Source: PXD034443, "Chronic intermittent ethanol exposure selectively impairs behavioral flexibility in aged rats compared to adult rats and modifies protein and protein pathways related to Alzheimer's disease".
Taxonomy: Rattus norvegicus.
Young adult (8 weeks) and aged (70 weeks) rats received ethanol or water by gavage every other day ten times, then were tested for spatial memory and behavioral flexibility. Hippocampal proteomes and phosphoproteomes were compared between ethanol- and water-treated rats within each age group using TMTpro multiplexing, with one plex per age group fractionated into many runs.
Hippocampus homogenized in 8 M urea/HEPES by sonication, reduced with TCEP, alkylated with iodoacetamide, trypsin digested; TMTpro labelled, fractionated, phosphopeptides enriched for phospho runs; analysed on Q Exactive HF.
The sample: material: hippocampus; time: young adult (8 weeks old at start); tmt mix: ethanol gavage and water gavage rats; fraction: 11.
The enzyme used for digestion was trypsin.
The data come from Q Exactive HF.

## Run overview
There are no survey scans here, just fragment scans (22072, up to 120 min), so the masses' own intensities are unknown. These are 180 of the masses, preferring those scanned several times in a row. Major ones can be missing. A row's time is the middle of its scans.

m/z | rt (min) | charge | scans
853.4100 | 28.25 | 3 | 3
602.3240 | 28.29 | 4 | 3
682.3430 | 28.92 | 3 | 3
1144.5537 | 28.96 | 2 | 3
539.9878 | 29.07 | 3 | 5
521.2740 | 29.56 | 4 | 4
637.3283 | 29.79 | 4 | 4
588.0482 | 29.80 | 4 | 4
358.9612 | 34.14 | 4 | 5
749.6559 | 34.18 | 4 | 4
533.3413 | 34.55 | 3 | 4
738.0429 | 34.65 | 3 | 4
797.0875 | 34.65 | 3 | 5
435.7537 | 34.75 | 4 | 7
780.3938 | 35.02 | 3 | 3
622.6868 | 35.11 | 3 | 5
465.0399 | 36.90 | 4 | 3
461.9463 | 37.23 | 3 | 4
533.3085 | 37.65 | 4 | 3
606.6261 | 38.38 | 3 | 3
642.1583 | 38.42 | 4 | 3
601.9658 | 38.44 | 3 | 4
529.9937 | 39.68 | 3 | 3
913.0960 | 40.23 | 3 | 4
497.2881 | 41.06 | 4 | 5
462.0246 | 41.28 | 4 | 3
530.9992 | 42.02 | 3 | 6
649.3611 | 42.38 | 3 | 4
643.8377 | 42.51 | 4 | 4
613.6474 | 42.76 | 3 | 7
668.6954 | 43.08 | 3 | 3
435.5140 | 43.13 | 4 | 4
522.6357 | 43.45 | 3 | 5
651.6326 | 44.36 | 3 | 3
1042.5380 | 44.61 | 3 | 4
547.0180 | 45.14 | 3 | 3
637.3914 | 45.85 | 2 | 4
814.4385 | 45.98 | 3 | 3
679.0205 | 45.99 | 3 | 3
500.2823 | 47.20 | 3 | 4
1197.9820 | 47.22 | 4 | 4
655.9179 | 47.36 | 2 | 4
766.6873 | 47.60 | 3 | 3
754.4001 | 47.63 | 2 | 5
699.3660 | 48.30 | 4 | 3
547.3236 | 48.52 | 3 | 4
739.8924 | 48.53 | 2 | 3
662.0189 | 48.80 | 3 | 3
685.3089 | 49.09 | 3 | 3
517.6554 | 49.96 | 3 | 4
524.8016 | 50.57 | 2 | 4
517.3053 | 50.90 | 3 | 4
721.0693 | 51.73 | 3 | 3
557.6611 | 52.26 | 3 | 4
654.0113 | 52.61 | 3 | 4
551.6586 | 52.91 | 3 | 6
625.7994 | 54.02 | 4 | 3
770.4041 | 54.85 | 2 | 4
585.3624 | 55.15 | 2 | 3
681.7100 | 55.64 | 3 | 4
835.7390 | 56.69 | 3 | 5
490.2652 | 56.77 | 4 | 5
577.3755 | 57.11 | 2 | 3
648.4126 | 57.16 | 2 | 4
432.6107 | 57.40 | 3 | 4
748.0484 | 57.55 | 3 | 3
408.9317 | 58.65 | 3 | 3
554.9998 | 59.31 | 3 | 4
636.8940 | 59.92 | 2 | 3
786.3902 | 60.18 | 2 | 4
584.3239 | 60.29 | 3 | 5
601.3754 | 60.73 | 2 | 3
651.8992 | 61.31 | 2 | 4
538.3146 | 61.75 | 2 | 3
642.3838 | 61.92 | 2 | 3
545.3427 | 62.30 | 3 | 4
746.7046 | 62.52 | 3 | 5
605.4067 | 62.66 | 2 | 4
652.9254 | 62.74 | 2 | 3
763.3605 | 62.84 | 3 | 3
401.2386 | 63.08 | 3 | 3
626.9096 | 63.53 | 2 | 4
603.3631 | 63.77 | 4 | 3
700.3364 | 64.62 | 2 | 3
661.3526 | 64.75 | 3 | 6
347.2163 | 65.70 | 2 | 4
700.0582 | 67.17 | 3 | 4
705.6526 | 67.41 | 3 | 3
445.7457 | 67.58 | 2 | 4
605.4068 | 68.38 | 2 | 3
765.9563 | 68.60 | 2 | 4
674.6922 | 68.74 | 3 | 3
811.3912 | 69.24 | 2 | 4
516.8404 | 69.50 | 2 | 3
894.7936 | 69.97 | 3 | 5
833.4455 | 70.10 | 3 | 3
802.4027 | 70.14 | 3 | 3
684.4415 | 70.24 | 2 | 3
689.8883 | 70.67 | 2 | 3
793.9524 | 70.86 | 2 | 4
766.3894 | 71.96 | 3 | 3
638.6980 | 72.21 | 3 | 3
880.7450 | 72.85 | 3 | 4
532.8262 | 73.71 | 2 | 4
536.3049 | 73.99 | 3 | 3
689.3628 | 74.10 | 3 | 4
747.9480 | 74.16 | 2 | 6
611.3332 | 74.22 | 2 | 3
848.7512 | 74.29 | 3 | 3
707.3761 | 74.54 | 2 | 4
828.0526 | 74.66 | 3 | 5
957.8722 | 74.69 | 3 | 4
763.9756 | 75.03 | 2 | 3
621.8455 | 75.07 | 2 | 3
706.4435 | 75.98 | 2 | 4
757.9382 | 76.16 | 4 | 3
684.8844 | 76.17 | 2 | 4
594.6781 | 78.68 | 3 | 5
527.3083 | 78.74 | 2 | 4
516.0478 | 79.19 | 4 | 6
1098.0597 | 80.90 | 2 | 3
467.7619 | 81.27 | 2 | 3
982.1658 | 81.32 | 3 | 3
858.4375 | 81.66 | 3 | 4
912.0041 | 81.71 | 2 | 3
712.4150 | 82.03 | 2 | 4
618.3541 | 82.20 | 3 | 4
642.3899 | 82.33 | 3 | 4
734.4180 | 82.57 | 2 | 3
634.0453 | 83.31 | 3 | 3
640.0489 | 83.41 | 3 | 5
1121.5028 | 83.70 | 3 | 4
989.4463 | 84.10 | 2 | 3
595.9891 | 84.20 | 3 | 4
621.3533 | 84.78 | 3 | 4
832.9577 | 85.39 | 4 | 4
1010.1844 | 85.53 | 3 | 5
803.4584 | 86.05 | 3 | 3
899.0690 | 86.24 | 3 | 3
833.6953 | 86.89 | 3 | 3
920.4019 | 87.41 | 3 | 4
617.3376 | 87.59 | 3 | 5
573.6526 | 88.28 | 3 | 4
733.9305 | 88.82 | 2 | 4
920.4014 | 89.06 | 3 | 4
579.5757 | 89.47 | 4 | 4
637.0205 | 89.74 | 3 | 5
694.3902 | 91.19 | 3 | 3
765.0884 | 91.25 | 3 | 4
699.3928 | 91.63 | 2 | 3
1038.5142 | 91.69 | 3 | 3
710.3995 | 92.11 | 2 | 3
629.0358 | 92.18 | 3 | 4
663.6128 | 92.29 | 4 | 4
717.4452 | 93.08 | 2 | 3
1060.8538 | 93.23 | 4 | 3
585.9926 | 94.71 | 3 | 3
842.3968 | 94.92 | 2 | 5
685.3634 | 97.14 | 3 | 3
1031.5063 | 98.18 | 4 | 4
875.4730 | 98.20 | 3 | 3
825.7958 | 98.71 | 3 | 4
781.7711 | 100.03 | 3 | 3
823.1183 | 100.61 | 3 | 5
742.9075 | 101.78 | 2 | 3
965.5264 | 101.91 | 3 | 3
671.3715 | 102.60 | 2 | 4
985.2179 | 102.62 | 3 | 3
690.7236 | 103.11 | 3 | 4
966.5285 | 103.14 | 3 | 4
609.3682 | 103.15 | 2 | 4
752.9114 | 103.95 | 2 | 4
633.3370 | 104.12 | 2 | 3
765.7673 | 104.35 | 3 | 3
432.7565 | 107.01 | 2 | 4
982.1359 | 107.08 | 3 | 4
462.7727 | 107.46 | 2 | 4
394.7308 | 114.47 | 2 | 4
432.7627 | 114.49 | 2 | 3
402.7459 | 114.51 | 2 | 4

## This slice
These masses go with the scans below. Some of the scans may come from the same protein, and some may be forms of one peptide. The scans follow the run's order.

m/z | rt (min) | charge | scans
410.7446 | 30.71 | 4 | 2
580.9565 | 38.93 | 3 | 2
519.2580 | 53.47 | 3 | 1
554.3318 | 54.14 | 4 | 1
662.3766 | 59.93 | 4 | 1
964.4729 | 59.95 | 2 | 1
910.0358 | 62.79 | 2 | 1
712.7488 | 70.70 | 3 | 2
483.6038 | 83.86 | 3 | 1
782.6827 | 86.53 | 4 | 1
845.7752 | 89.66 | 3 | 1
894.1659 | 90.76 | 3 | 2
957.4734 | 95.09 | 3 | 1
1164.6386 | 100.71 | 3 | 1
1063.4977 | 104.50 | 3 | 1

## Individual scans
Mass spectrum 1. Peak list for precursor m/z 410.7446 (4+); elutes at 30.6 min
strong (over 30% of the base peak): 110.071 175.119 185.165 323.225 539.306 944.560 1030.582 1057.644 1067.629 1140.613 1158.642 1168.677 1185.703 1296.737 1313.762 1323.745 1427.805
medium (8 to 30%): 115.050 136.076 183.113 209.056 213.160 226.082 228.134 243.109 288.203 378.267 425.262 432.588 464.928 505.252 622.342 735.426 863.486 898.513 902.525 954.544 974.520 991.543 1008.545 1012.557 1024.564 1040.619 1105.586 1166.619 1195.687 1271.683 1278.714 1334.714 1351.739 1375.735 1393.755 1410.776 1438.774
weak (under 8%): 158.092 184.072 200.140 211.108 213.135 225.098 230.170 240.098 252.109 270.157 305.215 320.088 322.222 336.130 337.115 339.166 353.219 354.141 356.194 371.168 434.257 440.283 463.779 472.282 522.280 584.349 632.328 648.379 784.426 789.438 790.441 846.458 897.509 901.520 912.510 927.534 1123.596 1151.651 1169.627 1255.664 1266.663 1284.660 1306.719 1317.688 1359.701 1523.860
Fragment ions:
| m/z | ion |
|---|---|
| 110.071 | imm H |
| 158.092 | y1-NH3 |
| 175.119 | y1 |
| 213.135 | y3^2+ |
| 270.157 | y4^2+ |
| 288.203 | y2 |
| 305.215 | whole tag |
| 425.262 | y3 |
| 522.280 | y4-NH3 |
| 539.306 | y4 |
| 622.342 | y5-H2O |
| 735.426 | y6-H2O |
| 863.486 | y7-H2O |
| 991.543 | y8-H2O |
| 1105.586 | y9-H2O |
| 1123.596 | y9 |
Shortlist:
* (tmtpro)-VLNQQLTNHIR (prob. 98%)

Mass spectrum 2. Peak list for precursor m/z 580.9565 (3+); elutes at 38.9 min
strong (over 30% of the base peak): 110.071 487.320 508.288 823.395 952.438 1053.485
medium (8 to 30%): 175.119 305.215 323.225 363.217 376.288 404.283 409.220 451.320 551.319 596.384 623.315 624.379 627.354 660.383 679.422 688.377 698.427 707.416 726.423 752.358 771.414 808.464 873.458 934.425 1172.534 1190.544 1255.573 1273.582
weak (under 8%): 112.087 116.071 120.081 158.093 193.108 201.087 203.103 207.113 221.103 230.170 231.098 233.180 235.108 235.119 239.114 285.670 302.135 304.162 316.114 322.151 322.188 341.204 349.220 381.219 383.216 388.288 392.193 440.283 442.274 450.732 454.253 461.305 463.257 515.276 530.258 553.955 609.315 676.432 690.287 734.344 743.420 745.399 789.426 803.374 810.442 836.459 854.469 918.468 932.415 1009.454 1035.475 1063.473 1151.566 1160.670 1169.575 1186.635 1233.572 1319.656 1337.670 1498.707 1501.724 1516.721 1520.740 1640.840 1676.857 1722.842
Fragment ions:
| m/z | ion |
|---|---|
| 110.071 | imm H |
| 112.087 | imm R-NH3 |
| 120.081 | imm F |
| 158.093 | y1-NH3 |
| 175.119 | y1 |
| 201.087 | int(EA) |
| 203.103 | int(TE-CO) |
| 207.113 | int(SF-CO) |
| 221.103 | int(HT-H2O) |
| 231.098 | int(TE) |
| 235.108 | int(SF) |
| 239.114 | int(HT) |
| 302.135 | int(TEA) |
| 305.215 | whole tag |
| 316.114 | int(AED) |
| 322.188 | y2 |
| 376.288 | a1 |
| 392.193 | y3-NH3 |
| 404.283 | b1 |
| 409.220 | y3 |
| 450.732 | b5-H2O^2+ |
| 487.320 | b2-CH4SO |
| 508.288 | y4 |
| 551.319 | b2 |
| 623.315 | y5 |
| 624.379 | b3-CH4SO |
| 660.383 | a3 |
| 688.377 | b3 |
| 734.344 | y6-H2O |
| 752.358 | y6 |
| 771.414 | b4-H2O |
| 789.426 | b4 |
| 823.395 | y7 |
| 854.469 | b5-CH4SO |
| 918.468 | b5 |
| 934.425 | y8-H2O |
| 952.438 | y8 |
| 1035.475 | y9-H2O |
| 1053.485 | y9 |
| 1169.575 | b8-CH4SO |
| 1172.534 | y10-H2O |
| 1190.544 | y10 |
| 1233.572 | b8 |
| 1273.582 | y11-CH4SO |
Shortlist:
* (tmtpro)-VM(ox)HTEAEDVSFR (prob. 99%)

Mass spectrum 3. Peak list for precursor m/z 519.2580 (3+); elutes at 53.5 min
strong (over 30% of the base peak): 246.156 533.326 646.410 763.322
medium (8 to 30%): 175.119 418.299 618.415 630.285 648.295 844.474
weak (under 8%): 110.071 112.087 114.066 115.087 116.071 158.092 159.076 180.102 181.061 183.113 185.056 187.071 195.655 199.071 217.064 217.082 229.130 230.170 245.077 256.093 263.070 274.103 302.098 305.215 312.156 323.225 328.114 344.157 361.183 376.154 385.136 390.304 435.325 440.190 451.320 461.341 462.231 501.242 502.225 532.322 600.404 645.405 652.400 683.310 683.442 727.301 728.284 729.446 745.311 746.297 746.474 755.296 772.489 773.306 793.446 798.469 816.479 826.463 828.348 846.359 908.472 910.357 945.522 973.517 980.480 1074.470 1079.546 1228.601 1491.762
Fragment ions:
| m/z | ion |
|---|---|
| 112.087 | imm R-NH3 |
| 158.092 | y1-NH3 |
| 159.076 | int(GT) |
| 175.119 | y1 |
| 187.071 | int(EG) |
| 199.071 | int(TD-H2O) |
| 217.082 | int(TD) |
| 229.130 | y2-NH3 |
| 245.077 | int(DE) |
| 246.156 | y2 |
| 256.093 | int(GTD-H2O) |
| 263.070 | int(M(ox)D) |
| 274.103 | int(GTD) |
| 302.098 | int(DEG) |
| 305.215 | whole tag |
| 344.157 | y3-NH3 |
| 361.183 | y3 |
| 376.154 | int(DLM(ox)) |
| 390.304 | a1 |
| 418.299 | b1 |
| 462.231 | y4 |
| 501.242 | y5-H2O |
| 502.225 | y5-NH3 |
| 533.326 | b2 |
| 618.415 | a3 |
| 630.285 | y6-H2O |
| 646.410 | b3 |
| 648.295 | y6 |
| 729.446 | b4-CH4SO |
| 745.311 | y7-H2O |
| 746.297 | y7-NH3 |
| 763.322 | y7 |
| 793.446 | b4 |
| 844.474 | b5-CH4SO |
| 846.359 | y8-CH4SO |
| 908.472 | b5 |
| 910.357 | y8 |
| 973.517 | b6-CH4SO |
| 1074.470 | y10-CH4SO |
Shortlist:
* (tmtpro)-LDLM(ox)DEGTDAR (prob. 99%)

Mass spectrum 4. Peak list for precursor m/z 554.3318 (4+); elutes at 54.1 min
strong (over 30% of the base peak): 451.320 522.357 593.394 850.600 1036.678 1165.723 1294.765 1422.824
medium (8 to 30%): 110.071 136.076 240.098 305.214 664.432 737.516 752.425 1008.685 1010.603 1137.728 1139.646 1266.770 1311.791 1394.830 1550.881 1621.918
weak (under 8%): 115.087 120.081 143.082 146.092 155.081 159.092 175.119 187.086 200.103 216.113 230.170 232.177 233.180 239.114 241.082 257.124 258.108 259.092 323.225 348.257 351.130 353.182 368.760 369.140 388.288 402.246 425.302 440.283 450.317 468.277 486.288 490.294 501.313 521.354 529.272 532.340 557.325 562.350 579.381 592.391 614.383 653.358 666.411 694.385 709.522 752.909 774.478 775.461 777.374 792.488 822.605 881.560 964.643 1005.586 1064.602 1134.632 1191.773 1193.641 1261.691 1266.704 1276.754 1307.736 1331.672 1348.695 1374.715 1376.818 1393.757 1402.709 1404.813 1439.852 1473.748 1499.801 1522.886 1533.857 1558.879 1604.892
Fragment ions:
| m/z | ion |
|---|---|
| 115.087 | int(AA-CO) |
| 143.082 | int(AA) |
| 159.092 | imm W |
| 200.103 | int(QA) |
| 240.098 | int(EQ-H2O) |
| 241.082 | int(EE-H2O) |
| 257.124 | int(QQ) |
| 258.108 | int(EQ) |
| 259.092 | int(EE) |
| 305.214 | whole tag |
| 451.320 | y1 |
| 522.357 | y2 |
| 593.394 | y3 |
| 664.432 | y4 |
| 709.522 | a1 |
| 737.516 | b1 |
| 775.461 | y5-NH3 |
| 792.488 | y5 |
| 822.605 | a2 |
| 850.600 | b2 |
| 1008.685 | a3 |
| 1036.678 | b3 |
| 1137.728 | a4 |
| 1165.723 | b4 |
| 1266.770 | a5 |
| 1276.754 | b5-H2O |
| 1294.765 | b5 |
| 1394.830 | a6 |
| 1404.813 | b6-H2O |
| 1422.824 | b6 |
| 1522.886 | a7 |
| 1533.857 | b7-NH3 |
| 1550.881 | b7 |
| 1604.892 | b8-NH3 |
| 1621.918 | b8 |
Shortlist:
* (tmtpro)-K(tmtpro)LWEEQQAAAK(tmtpro) (prob. 99%)

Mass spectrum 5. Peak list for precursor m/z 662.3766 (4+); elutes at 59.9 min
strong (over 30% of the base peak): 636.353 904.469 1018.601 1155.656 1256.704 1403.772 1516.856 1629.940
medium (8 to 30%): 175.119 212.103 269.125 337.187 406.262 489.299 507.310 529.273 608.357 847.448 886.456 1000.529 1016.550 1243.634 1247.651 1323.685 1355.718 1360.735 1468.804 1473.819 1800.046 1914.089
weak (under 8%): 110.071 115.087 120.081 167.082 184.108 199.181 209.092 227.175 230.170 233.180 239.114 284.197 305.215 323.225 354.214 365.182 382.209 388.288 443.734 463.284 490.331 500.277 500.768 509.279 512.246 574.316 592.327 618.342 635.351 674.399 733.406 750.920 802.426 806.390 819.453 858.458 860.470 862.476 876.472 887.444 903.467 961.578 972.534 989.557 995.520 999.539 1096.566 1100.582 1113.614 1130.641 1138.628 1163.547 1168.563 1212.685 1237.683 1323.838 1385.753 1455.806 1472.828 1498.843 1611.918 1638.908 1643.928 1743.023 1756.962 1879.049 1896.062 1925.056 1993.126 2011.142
Fragment ions:
| m/z | ion |
|---|---|
| 110.071 | imm H |
| 120.081 | imm F |
| 175.119 | y1 |
| 184.108 | int(PN-CO) |
| 199.181 | int(LI-CO) |
| 212.103 | int(PN) |
| 227.175 | int(LI) |
| 239.114 | int(TH) |
| 269.125 | int(PNG) |
| 284.197 | int(GLI) |
| 305.215 | whole tag |
| 382.209 | int(PNGL) |
| 406.262 | b1 |
| 489.299 | b2-H2O |
| 490.331 | int(GK(tmtpro)) |
| 507.310 | b2 |
| 512.246 | y4-NH3 |
| 529.273 | y4 |
| 608.357 | a3 |
| 618.342 | b3-H2O |
| 636.353 | b3 |
| 733.406 | b4 |
| 819.453 | a5 |
| 847.448 | b5 |
| 876.472 | a6 |
| 886.456 | b6-H2O |
| 887.444 | b6-NH3 |
| 904.469 | b6 |
| 961.578 | y5 |
| 999.539 | b7-H2O |
| 1000.529 | b7-NH3 |
| 1018.601 | y6 |
| 1113.614 | b8-NH3 |
| 1130.641 | b8 |
| 1138.628 | y7-NH3 |
| 1155.656 | y7 |
| 1256.704 | y8 |
| 1385.753 | y9-H2O |
| 1403.772 | y9 |
| 1473.819 | b11-H2O |
| 1498.843 | y10-H2O |
| 1516.856 | y10 |
| 1611.918 | y11-H2O |
| 1629.940 | y11 |
| 1743.023 | y12 |
| 1800.046 | y13 |
| 1896.062 | y14-H2O |
| 1914.089 | y14 |
| 1993.126 | y15-H2O |
| 2011.142 | y15 |
Shortlist:
* (tmtpro)-TTEPNGLILFTHGK(tmtpro)PQER (prob. 99%)

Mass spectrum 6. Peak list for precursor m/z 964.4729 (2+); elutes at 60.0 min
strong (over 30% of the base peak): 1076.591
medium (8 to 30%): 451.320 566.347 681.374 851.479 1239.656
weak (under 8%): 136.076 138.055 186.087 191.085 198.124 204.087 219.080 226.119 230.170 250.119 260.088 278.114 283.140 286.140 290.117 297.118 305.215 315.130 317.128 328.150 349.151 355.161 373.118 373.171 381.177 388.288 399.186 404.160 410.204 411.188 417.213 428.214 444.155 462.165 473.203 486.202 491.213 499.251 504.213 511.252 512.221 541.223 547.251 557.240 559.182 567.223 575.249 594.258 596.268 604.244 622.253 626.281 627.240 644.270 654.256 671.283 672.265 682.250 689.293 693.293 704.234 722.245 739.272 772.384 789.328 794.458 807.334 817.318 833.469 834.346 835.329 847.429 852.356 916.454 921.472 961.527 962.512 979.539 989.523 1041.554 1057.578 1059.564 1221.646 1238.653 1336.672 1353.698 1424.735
Fragment ions:
| m/z | ion |
|---|---|
| 136.076 | imm Y |
| 186.087 | int(AN) |
| 191.085 | int(SM-CO) |
| 198.124 | int(PQ-CO) |
| 219.080 | int(SM) |
| 226.119 | int(PQ) |
| 250.119 | int(NY-CO) |
| 260.088 | int(GDS) |
| 278.114 | int(NY) |
| 283.140 | int(PQG) |
| 286.140 | b3 |
| 290.117 | int(SMA) |
| 305.215 | whole tag |
| 317.128 | int(MAN) |
| 349.151 | int(ANY) |
| 355.161 | b4-H2O |
| 373.171 | b4 |
| 404.160 | int(SMAN) |
| 451.320 | y1 |
| 486.202 | b5-H2O |
| 504.213 | b5 |
| 511.252 | int(PQGLD) |
| 547.251 | a6 |
| 557.240 | b6-H2O |
| 566.347 | y2 |
| 575.249 | b6 |
| 626.281 | int(PQGLDD) |
| 671.283 | b7-H2O |
| 672.265 | b7-NH3 |
| 681.374 | y3 |
| 689.293 | b7 |
| 794.458 | y4 |
| 833.469 | y5-H2O |
| 834.346 | b8-H2O |
| 835.329 | b8-NH3 |
| 851.479 | y5 |
| 852.356 | b8 |
| 961.527 | y6-H2O |
| 962.512 | y6-NH3 |
| 979.539 | y6 |
| 1059.564 | y7-NH3 |
| 1076.591 | y7 |
| 1221.646 | y8-H2O |
| 1239.656 | y8 |
| 1336.672 | y9-NH3 |
| 1353.698 | y9 |
| 1424.735 | y10 |
Shortlist:
* LGDSMANYPQGLDDK(tmtpro) (prob. 99%)

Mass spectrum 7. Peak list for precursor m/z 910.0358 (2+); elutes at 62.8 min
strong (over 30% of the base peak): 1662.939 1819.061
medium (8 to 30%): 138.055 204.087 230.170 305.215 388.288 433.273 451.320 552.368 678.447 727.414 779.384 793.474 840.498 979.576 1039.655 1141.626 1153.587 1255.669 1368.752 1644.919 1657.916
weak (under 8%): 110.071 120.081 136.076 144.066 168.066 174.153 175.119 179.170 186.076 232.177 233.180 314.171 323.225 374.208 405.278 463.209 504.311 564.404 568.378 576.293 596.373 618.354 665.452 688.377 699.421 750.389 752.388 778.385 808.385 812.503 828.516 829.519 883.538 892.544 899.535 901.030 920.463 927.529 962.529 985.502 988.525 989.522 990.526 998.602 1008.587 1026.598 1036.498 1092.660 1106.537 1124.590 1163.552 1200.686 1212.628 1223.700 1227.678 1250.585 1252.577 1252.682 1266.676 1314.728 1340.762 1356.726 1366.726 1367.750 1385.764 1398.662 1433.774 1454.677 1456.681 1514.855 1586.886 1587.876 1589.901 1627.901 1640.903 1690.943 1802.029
Fragment ions:
| m/z | ion |
|---|---|
| 136.076 | imm Y |
| 305.215 | whole tag |
| 451.320 | y1 |
| 564.404 | y2 |
| 568.378 | a2 |
| 596.373 | b2 |
| 678.447 | y3 |
| 699.421 | a3 |
| 727.414 | b3 |
| 793.474 | y4 |
| 812.503 | a4 |
| 840.498 | b4 |
| 892.544 | y5 |
| 899.535 | a5 |
| 901.030 | p-H2O^2+ |
| 927.529 | b5 |
| 979.576 | y6 |
| 998.602 | a6 |
| 1008.587 | b6-H2O |
| 1026.598 | b6 |
| 1092.660 | y7 |
| 1124.590 | b7-NH3 |
| 1141.626 | b7 |
| 1223.700 | y8 |
| 1227.678 | a8 |
| 1255.669 | b8 |
| 1340.762 | a9 |
| 1368.752 | b9 |
| 1819.061 | p |
Shortlist:
* K(tmtpro)YMLSVDNLK(tmtpro) (prob. 85%)
* (tmtpro)-KYMLSVDNLK(tmtpro) (prob. 10%)
Localization is not certain.

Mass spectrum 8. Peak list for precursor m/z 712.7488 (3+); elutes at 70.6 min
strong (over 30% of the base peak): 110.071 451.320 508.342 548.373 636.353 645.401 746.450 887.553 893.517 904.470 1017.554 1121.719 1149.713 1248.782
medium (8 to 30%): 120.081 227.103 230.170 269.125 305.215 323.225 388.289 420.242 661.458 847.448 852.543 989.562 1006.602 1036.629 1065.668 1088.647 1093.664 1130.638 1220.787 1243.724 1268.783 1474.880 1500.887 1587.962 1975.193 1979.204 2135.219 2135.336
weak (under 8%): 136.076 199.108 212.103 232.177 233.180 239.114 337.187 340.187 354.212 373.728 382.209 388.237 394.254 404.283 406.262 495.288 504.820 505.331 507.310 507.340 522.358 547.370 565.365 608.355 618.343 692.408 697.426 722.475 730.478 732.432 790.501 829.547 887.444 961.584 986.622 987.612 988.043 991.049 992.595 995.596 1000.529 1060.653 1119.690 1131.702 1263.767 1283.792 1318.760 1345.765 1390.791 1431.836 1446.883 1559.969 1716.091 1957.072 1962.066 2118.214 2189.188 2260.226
Relative to scan 5, the neutral mass is about 510.25 Da lighter. Shared peaks include that scan's b1, b2, b3, b5, b6 and b8. Moved by the same mass: scan 5's y5 to 451.320 (y1 here), y6 to 508.342 (y2 here), y7 to 645.401 (y3 here), y8 to 746.450 (y4 here), y9 to 893.517 (y5 here).
Fragment ions:
| m/z | ion |
|---|---|
| 110.071 | imm H |
| 120.081 | imm F |
| 199.108 | int(EP-CO) |
| 212.103 | int(PN) |
| 227.103 | int(EP) |
| 239.114 | int(TH) |
| 269.125 | int(PNG) |
| 305.215 | whole tag |
| 373.728 | y4^2+ |
| 382.209 | int(PNGL) |
| 406.262 | b1 |
| 451.320 | y1 |
| 495.288 | y6-NH3^2+ |
| 507.310 | b2 |
| 508.342 | y2 |
| 608.355 | a3 |
| 618.343 | b3-H2O |
| 636.353 | b3 |
| 645.401 | y3 |
| 746.450 | y4 |
| 847.448 | b5 |
| 887.444 | b6-NH3 |
| 893.517 | y5 |
| 904.470 | b6 |
| 989.562 | a7 |
| 1000.529 | b7-NH3 |
| 1006.602 | y6 |
| 1017.554 | b7 |
| 1119.690 | y7 |
| 1130.638 | b8 |
| 1243.724 | b9 |
| 1390.791 | b10 |
| 1500.887 | y11 |
Shortlist:
* (tmtpro)-TTEPNGLILFTHGK(tmtpro) (prob. 99%)

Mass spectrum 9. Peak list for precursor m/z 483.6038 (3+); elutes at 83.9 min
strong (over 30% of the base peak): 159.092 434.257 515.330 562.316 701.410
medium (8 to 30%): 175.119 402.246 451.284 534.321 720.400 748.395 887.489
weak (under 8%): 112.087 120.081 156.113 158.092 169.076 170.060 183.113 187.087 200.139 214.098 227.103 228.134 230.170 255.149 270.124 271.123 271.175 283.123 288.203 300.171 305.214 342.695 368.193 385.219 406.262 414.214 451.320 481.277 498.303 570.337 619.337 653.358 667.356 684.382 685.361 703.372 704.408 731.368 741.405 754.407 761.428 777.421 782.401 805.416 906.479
Fragment ions:
| m/z | ion |
|---|---|
| 112.087 | imm R-NH3 |
| 158.092 | y1-NH3 |
| 159.092 | imm W |
| 175.119 | y1 |
| 200.139 | int(LN-CO) |
| 228.134 | int(LN) |
| 271.175 | y2-NH3 |
| 288.203 | y2 |
| 300.171 | int(WL) |
| 305.214 | whole tag |
| 342.695 | y5-NH3^2+ |
| 385.219 | y3-NH3 |
| 402.246 | y3 |
| 406.262 | a1 |
| 414.214 | int(WLN) |
| 434.257 | b1 |
| 498.303 | y4-NH3 |
| 515.330 | y4 |
| 534.321 | a2 |
| 562.316 | b2 |
| 684.382 | y5-NH3 |
| 701.410 | y5 |
| 720.400 | a3 |
| 731.368 | b3-NH3 |
| 748.395 | b3 |
| 887.489 | y6 |
Shortlist:
* (tmtpro)-EQWWLNLR (prob. 99%)

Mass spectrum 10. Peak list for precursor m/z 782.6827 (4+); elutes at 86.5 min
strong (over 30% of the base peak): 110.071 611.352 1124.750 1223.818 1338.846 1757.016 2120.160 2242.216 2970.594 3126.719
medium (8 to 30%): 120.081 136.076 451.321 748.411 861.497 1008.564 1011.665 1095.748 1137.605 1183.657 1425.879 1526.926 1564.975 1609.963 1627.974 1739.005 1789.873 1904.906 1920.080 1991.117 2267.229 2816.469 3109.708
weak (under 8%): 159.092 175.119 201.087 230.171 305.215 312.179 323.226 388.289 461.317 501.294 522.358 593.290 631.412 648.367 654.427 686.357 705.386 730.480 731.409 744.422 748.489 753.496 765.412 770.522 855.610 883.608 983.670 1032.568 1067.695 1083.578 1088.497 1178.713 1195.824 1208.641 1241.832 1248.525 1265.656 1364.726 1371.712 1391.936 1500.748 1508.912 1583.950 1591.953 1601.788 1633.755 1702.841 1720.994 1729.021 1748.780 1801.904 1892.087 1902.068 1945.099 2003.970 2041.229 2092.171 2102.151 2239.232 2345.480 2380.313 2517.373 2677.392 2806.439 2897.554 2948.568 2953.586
Fragment ions:
| m/z | ion |
|---|---|
| 110.071 | imm H |
| 120.081 | imm F |
| 136.076 | imm Y |
| 201.087 | int(AE) |
| 305.215 | whole tag |
| 451.321 | y1 |
| 461.317 | b1 |
| 611.352 | y2 |
| 654.427 | b3-NH3 |
| 686.357 | y8^2+ |
| 748.411 | y3 |
| 753.496 | b4-NH3 |
| 770.522 | b4 |
| 855.610 | a5 |
| 861.497 | y4 |
| 883.608 | b5 |
| 983.670 | a6 |
| 1008.564 | y5 |
| 1011.665 | b6 |
| 1124.750 | b7 |
| 1137.605 | y6 |
| 1195.824 | a8 |
| 1208.641 | y7 |
| 1223.818 | b8 |
| 1338.846 | b9 |
| 1371.712 | y8 |
| 1425.879 | b10 |
| 1500.748 | y9 |
| 1508.912 | b11-H2O |
| 1526.926 | b11 |
| 1601.788 | y10 |
| 1609.963 | b12-H2O |
| 1627.974 | b12 |
| 1702.841 | y11 |
| 1729.021 | a13 |
| 1739.005 | b13-H2O |
| 1757.016 | b13 |
| 1789.873 | y12 |
| 1892.087 | a14 |
| 1902.068 | b14-H2O |
| 1904.906 | y13 |
| 1920.080 | b14 |
| 1991.117 | b15 |
| 2003.970 | y14 |
| 2092.171 | a16 |
| 2102.151 | b16-H2O |
| 2120.160 | b16 |
| 2239.232 | a17 |
| 2267.229 | b17 |
| 2380.313 | b18 |
| 2517.373 | b19 |
| 2677.392 | b20 |
Shortlist:
* (tmtpro)-RPLVLQLVN(deam)STTEYAEFLHC(cam)K(tmtpro) (prob. 99%)

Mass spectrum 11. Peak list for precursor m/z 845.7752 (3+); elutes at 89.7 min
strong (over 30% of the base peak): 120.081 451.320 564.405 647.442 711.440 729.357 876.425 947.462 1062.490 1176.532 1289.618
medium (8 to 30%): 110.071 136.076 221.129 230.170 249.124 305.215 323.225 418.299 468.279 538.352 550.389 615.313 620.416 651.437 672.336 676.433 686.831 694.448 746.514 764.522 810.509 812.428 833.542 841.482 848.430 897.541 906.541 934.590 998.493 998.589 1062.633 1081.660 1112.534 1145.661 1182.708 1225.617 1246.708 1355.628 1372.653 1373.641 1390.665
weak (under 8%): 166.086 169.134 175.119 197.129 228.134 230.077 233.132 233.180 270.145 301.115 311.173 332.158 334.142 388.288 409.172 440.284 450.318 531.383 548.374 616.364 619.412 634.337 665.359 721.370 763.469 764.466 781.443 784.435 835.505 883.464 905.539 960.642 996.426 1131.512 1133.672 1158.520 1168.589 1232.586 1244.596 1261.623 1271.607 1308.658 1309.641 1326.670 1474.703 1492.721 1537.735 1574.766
Fragment ions:
| m/z | ion |
|---|---|
| 120.081 | imm F |
| 136.076 | imm Y |
| 221.129 | int(TF-CO) |
| 228.134 | int(NI) |
| 230.077 | int(DN) |
| 249.124 | int(TF) |
| 301.115 | int(ADN) |
| 305.215 | whole tag |
| 334.142 | int(FAD) |
| 440.284 | a1 |
| 451.320 | y1 |
| 468.279 | b1 |
| 564.405 | y2 |
| 615.313 | b2 |
| 647.442 | y3-CH4SO |
| 665.359 | b4-CH4SO |
| 672.336 | b3 |
| 711.440 | y3 |
| 729.357 | b4 |
| 746.514 | y4-CH4SO |
| 810.509 | y4 |
| 812.428 | b5-CH4SO |
| 833.542 | y5-CH4SO |
| 848.430 | a5 |
| 876.425 | b5 |
| 883.464 | b6-CH4SO |
| 897.541 | y5 |
| 934.590 | y6-CH4SO |
| 947.462 | b6 |
| 998.493 | b7-CH4SO |
| 998.589 | y6 |
| 1062.490 | b7 |
| 1081.660 | y7-CH4SO |
| 1112.534 | b8-CH4SO |
| 1145.661 | y7 |
| 1158.520 | b8-H2O |
| 1176.532 | b8 |
| 1182.708 | y8-CH4SO |
| 1225.617 | b9-CH4SO |
| 1246.708 | y8 |
| 1261.623 | a9 |
| 1271.607 | b9-H2O |
| 1289.618 | b9 |
| 1326.670 | b10-CH4SO |
| 1372.653 | b10-H2O |
| 1373.641 | b10-NH3 |
| 1390.665 | b10 |
| 1537.735 | b11 |
Shortlist:
* (tmtpro)-YM(ox)GGFADNITFTSVM(ox)LK(tmtpro) (prob. 99%)

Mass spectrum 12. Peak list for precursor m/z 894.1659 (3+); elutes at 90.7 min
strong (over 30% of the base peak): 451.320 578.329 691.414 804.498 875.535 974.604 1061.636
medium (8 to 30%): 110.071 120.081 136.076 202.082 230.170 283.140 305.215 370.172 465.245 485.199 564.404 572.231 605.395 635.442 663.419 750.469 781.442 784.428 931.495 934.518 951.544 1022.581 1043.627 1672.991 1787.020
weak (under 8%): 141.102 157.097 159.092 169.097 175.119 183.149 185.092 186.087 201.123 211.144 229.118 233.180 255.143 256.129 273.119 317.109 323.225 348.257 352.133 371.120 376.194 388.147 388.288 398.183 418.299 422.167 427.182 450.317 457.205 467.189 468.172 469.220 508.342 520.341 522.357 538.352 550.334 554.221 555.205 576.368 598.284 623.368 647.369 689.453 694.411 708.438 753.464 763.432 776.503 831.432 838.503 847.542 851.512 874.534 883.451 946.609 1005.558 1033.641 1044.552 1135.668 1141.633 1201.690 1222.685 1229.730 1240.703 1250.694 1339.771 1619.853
Fragment ions:
| m/z | ion |
|---|---|
| 141.102 | int(PA-CO) |
| 157.097 | int(SP-CO) |
| 169.097 | int(PA) |
| 185.092 | int(SP) |
| 186.087 | int(AN) |
| 201.123 | int(DL-CO) |
| 202.082 | int(NS) |
| 229.118 | int(DL) |
| 256.129 | int(SPA) |
| 273.119 | int(ANS) |
| 283.140 | int(PAN) |
| 305.215 | whole tag |
| 317.109 | int(NSD) |
| 370.172 | int(SPAN) |
| 388.147 | int(ANSD) |
| 451.320 | y1 |
| 465.245 | b1 |
| 485.199 | int(PANSD) |
| 550.334 | a2 |
| 564.404 | y2 |
| 578.329 | b2 |
| 598.284 | int(PANSDL) |
| 635.442 | y3 |
| 663.419 | a3 |
| 691.414 | b3 |
| 750.469 | y4 |
| 776.503 | a4 |
| 804.498 | b4 |
| 847.542 | a5 |
| 875.535 | b5 |
| 934.518 | y6-NH3 |
| 946.609 | a6 |
| 951.544 | y6 |
| 974.604 | b6 |
| 1005.558 | y7-NH3 |
| 1022.581 | y7 |
| 1033.641 | a7 |
| 1043.627 | b7-H2O |
| 1061.636 | b7 |
| 1135.668 | y8 |
| 1229.730 | b9 |
| 1250.694 | y9 |
| 1619.853 | y13 |
Shortlist:
* (tmtpro)-C(cam)LILAVSPANSDLANSDALK(tmtpro) (prob. 99%)

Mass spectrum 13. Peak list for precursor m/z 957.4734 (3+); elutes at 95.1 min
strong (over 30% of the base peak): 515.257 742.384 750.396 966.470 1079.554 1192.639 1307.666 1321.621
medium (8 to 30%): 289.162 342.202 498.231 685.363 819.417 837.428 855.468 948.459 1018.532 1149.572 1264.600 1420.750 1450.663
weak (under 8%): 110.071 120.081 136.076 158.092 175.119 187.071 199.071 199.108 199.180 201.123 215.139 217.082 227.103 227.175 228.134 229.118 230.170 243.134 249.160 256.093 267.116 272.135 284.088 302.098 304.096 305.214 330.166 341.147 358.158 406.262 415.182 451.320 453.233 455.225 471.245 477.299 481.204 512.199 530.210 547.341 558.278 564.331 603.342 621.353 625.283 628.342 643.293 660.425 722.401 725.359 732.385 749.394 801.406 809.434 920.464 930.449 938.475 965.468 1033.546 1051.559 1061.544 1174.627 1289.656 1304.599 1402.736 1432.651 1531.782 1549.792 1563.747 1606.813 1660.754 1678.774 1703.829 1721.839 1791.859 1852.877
Fragment ions:
| m/z | ion |
|---|---|
| 136.076 | imm Y |
| 158.092 | y1-NH3 |
| 175.119 | y1 |
| 187.071 | int(GE) |
| 199.071 | int(ES-H2O) |
| 199.108 | int(PE-CO) |
| 199.180 | int(IL-CO) |
| 201.123 | int(LD-CO) |
| 215.139 | int(EI-CO) |
| 217.082 | int(ES) |
| 227.103 | int(PE) |
| 227.175 | int(IL) |
| 228.134 | int(LGG) |
| 229.118 | int(LD) |
| 243.134 | int(EI) |
| 272.135 | y2-NH3 |
| 284.088 | int(EGD-H2O) |
| 289.162 | y2 |
| 302.098 | int(EGD) |
| 304.096 | int(GDM) |
| 305.214 | whole tag |
| 330.166 | int(SEI) |
| 341.147 | int(PEN) |
| 342.202 | int(ILD) |
| 406.262 | b1 |
| 415.182 | int(DLEG) |
| 471.245 | int(EILD) |
| 477.299 | b2 |
| 498.231 | y4-NH3 |
| 515.257 | y4 |
| 564.331 | b3 |
| 603.342 | b4-H2O |
| 621.353 | b4 |
| 628.342 | y5 |
| 685.363 | y6 |
| 722.401 | a5 |
| 725.359 | y7-NH3 |
| 732.385 | b5-H2O |
| 742.384 | y7 |
| 750.396 | b5 |
| 809.434 | a6 |
| 819.417 | b6-H2O |
| 837.428 | b6 |
| 855.468 | y8 |
| 938.475 | a7 |
| 948.459 | b7-H2O |
| 966.470 | b7 |
| 1018.532 | y9 |
| 1051.559 | a8 |
| 1061.544 | b8-H2O |
| 1079.554 | b8 |
| 1149.572 | y10 |
| 1174.627 | b9-H2O |
| 1192.639 | b9 |
| 1264.600 | y11 |
| 1289.656 | b10-H2O |
| 1304.599 | y12-NH3 |
| 1307.666 | b10 |
| 1321.621 | y12 |
| 1402.736 | b11-H2O |
| 1420.750 | b11 |
| 1432.651 | y13-H2O |
| 1450.663 | y13 |
| 1531.782 | b12-H2O |
| 1549.792 | b12 |
| 1563.747 | y14 |
| 1606.813 | b13 |
| 1660.754 | y15-H2O |
| 1678.774 | y15 |
| 1703.829 | b14-H2O |
| 1721.839 | b14 |
| 1791.859 | y16 |
| 1852.877 | b15 |
Shortlist:
* (tmtpro)-TASGESEILDLEGDMYLGGLPENR (prob. 99%)

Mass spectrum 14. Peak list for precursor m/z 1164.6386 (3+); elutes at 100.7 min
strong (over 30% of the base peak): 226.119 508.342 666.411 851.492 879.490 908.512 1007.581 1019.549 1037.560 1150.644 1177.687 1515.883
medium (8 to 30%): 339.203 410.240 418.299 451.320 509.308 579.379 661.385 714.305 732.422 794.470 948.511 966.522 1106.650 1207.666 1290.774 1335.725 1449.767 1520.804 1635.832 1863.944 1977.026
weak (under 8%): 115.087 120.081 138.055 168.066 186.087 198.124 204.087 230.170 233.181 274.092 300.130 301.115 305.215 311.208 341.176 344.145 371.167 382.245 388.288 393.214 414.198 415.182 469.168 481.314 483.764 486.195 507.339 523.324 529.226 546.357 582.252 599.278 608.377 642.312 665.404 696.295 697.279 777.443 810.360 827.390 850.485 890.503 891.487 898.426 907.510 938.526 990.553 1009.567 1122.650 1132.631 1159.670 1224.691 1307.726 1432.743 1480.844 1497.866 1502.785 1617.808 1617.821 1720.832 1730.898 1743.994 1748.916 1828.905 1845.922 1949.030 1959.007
Fragment ions:
| m/z | ion |
|---|---|
| 120.081 | imm F |
| 186.087 | int(GQ) |
| 198.124 | int(PQ-CO) |
| 226.119 | int(PQ) |
| 300.130 | int(GQN) |
| 301.115 | int(NAD) |
| 305.215 | whole tag |
| 339.203 | int(LPQ) |
| 344.145 | int(DLD) |
| 371.167 | int(GQNA) |
| 410.240 | int(PQIA) |
| 414.198 | int(NADL) |
| 415.182 | int(ADLD) |
| 418.299 | b1 |
| 451.320 | y1 |
| 508.342 | y2 |
| 509.308 | int(PQIAV) |
| 546.357 | b2 |
| 579.379 | y3 |
| 608.377 | int(PQIAVV) |
| 661.385 | b3 |
| 666.411 | y4 |
| 732.422 | b4 |
| 777.443 | y5-NH3 |
| 794.470 | y5 |
| 851.492 | y6 |
| 879.490 | b5 |
| 890.503 | y7-H2O |
| 891.487 | y7-NH3 |
| 908.512 | y7 |
| 938.526 | a6 |
| 948.511 | b6-H2O |
| 966.522 | b6 |
| 990.553 | y8-NH3 |
| 1007.581 | y8 |
| 1009.567 | a7 |
| 1019.549 | b7-H2O |
| 1037.560 | b7 |
| 1106.650 | y9 |
| 1122.650 | a8 |
| 1132.631 | b8-H2O |
| 1150.644 | b8 |
| 1159.670 | y10-H2O |
| 1177.687 | y10 |
| 1207.666 | b9 |
| 1290.774 | y11 |
| 1307.726 | a10 |
| 1335.725 | b10 |
| 1432.743 | b11-NH3 |
| 1449.767 | b11 |
| 1497.866 | y13-H2O |
| 1502.785 | b12-H2O |
| 1515.883 | y13 |
| 1520.804 | b12 |
| 1617.821 | b13-H2O |
| 1635.832 | b13 |
| 1730.898 | b14-H2O |
| 1743.994 | y15 |
| 1748.916 | b14 |
| 1845.922 | b15-H2O |
| 1863.944 | b15 |
| 1949.030 | a16 |
| 1959.007 | b16-H2O |
| 1977.026 | b16 |
Shortlist:
* (tmtpro)-LQDAFSAIGQNADLDLPQIAVVGGQSAGK(tmtpro) (prob. 99%)

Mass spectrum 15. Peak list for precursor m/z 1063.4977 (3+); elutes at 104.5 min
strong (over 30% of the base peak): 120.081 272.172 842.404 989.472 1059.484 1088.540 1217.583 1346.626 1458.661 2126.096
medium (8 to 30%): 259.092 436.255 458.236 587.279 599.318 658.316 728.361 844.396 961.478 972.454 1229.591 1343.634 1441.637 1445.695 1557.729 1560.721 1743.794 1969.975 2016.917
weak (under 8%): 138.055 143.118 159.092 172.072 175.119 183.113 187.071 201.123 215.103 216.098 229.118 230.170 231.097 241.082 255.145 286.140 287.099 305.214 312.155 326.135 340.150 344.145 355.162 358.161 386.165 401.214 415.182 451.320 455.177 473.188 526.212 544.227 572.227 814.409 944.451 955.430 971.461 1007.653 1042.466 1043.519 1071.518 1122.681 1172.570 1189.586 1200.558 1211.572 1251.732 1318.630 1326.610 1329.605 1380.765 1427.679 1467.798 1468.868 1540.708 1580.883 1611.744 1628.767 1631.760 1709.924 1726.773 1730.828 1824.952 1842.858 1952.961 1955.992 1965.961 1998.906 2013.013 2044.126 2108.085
Fragment ions:
| m/z | ion |
|---|---|
| 120.081 | imm F |
| 159.092 | imm W |
| 172.072 | int(NG) |
| 175.119 | y1 |
| 183.113 | int(IS-H2O) |
| 187.071 | int(DA) |
| 201.123 | int(IS) |
| 215.103 | int(VD) |
| 216.098 | int(SQ) |
| 229.118 | int(VE) |
| 231.097 | int(EE-CO) |
| 241.082 | int(EE-H2O) |
| 255.145 | y2-NH3 |
| 259.092 | int(EE) |
| 272.172 | y2 |
| 286.140 | int(VDA) |
| 287.099 | int(DNG) |
| 305.214 | whole tag |
| 326.135 | int(EVD-H2O) |
| 340.150 | int(VEE-H2O) |
| 344.145 | int(EVD) |
| 358.161 | int(VEE) |
| 386.165 | int(VDNG) |
| 401.214 | y3 |
| 415.182 | int(EVDA) |
| 436.255 | b1 |
| 458.236 | y4 |
| 473.188 | int(EEVD) |
| 587.279 | y5 |
| 599.318 | b2 |
| 658.316 | y6 |
| 728.361 | b3 |
| 814.409 | a4 |
| 842.404 | b4 |
| 844.396 | y7 |
| 955.430 | y8-NH3 |
| 961.478 | a5 |
| 971.461 | b5-H2O |
| 972.454 | y8 |
| 989.472 | b5 |
| 1042.466 | y9-NH3 |
| 1059.484 | y9 |
| 1071.518 | b6-NH3 |
| 1088.540 | b6 |
| 1172.570 | y10 |
| 1189.586 | a7 |
| 1200.558 | b7-NH3 |
| 1211.572 | y11-H2O |
| 1217.583 | b7 |
| 1229.591 | y11 |
| 1318.630 | a8 |
| 1326.610 | y12-NH3 |
| 1329.605 | b8-NH3 |
| 1343.634 | y12 |
| 1346.626 | b8 |
| 1427.679 | b9-H2O |
| 1441.637 | y13-NH3 |
| 1445.695 | b9 |
| 1458.661 | y13 |
| 1540.708 | y14-NH3 |
| 1557.729 | y14 |
| 1560.721 | b10 |
| 1611.744 | y15-NH3 |
| 1628.767 | y15 |
| 1631.760 | b11 |
| 1726.773 | y16-NH3 |
| 1730.828 | b12 |
| 1743.794 | y16 |
| 1842.858 | y17 |
| 1998.906 | b15-H2O |
| 2016.917 | b15 |
Shortlist:
* (tmtpro)-MYENFVEEVDAVDNGISQWAEGEPR (prob. 99%)

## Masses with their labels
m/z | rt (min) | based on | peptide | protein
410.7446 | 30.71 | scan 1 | (tmtpro)-VLNQQLTNHIR | Dnm1 (or a close relative)
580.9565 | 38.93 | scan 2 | (tmtpro)-VM(ox)HTEAEDVSFR | Nrxn3
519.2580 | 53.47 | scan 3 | (tmtpro)-LDLM(ox)DEGTDAR | Dnm1 (or a close relative)
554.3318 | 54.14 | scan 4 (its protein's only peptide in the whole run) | (tmtpro)-K(tmtpro)LWEEQQAAAK(tmtpro) | Prkcsh (rests on one peptide)
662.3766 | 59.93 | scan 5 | (tmtpro)-TTEPNGLILFTHGK(tmtpro)PQER | a variant or close relative of Nrxn3
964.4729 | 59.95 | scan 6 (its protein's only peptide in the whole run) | LGDSMANYPQGLDDK(tmtpro) | Nrn1 (rests on one peptide)
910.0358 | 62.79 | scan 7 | K(tmtpro)YMLSVDNLK(tmtpro) (site uncertain) | Dnm1
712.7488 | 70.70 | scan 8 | (tmtpro)-TTEPNGLILFTHGK(tmtpro) | a variant or close relative of Nrxn3
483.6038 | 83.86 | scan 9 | (tmtpro)-EQWWLNLR | Pfkl
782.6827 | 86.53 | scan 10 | (tmtpro)-RPLVLQLVN(deam)STTEYAEFLHC(cam)K(tmtpro) | Dnm1
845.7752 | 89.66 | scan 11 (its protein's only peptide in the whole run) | (tmtpro)-YM(ox)GGFADNITFTSVM(ox)LK(tmtpro) | Ndufb3 (rests on one peptide)
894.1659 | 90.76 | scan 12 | (tmtpro)-C(cam)LILAVSPANSDLANSDALK(tmtpro) | Dnm1
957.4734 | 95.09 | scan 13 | (tmtpro)-TASGESEILDLEGDMYLGGLPENR | Nrxn3 (or a close relative)
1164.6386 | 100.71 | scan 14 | (tmtpro)-LQDAFSAIGQNADLDLPQIAVVGGQSAGK(tmtpro) | Dnm1
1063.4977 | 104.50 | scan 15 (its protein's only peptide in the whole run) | (tmtpro)-MYENFVEEVDAVDNGISQWAEGEPR | Myg1 (rests on one peptide)

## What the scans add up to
- Scans 1, 3, 7, 10, 12 and 14: 6 peptides of Dynamin-1 (Dnm1, P21575). These scans cover residues 16-44, 67-87, 169-188, 207-217, 280-290 and 562-571 of its 864 residues. 2 of the peptides could also come from a close relative.
- Scans 2, 5, 8 and 13: 4 peptides of Neurexin-3 (Nrxn3, Q07310) or of its close relatives.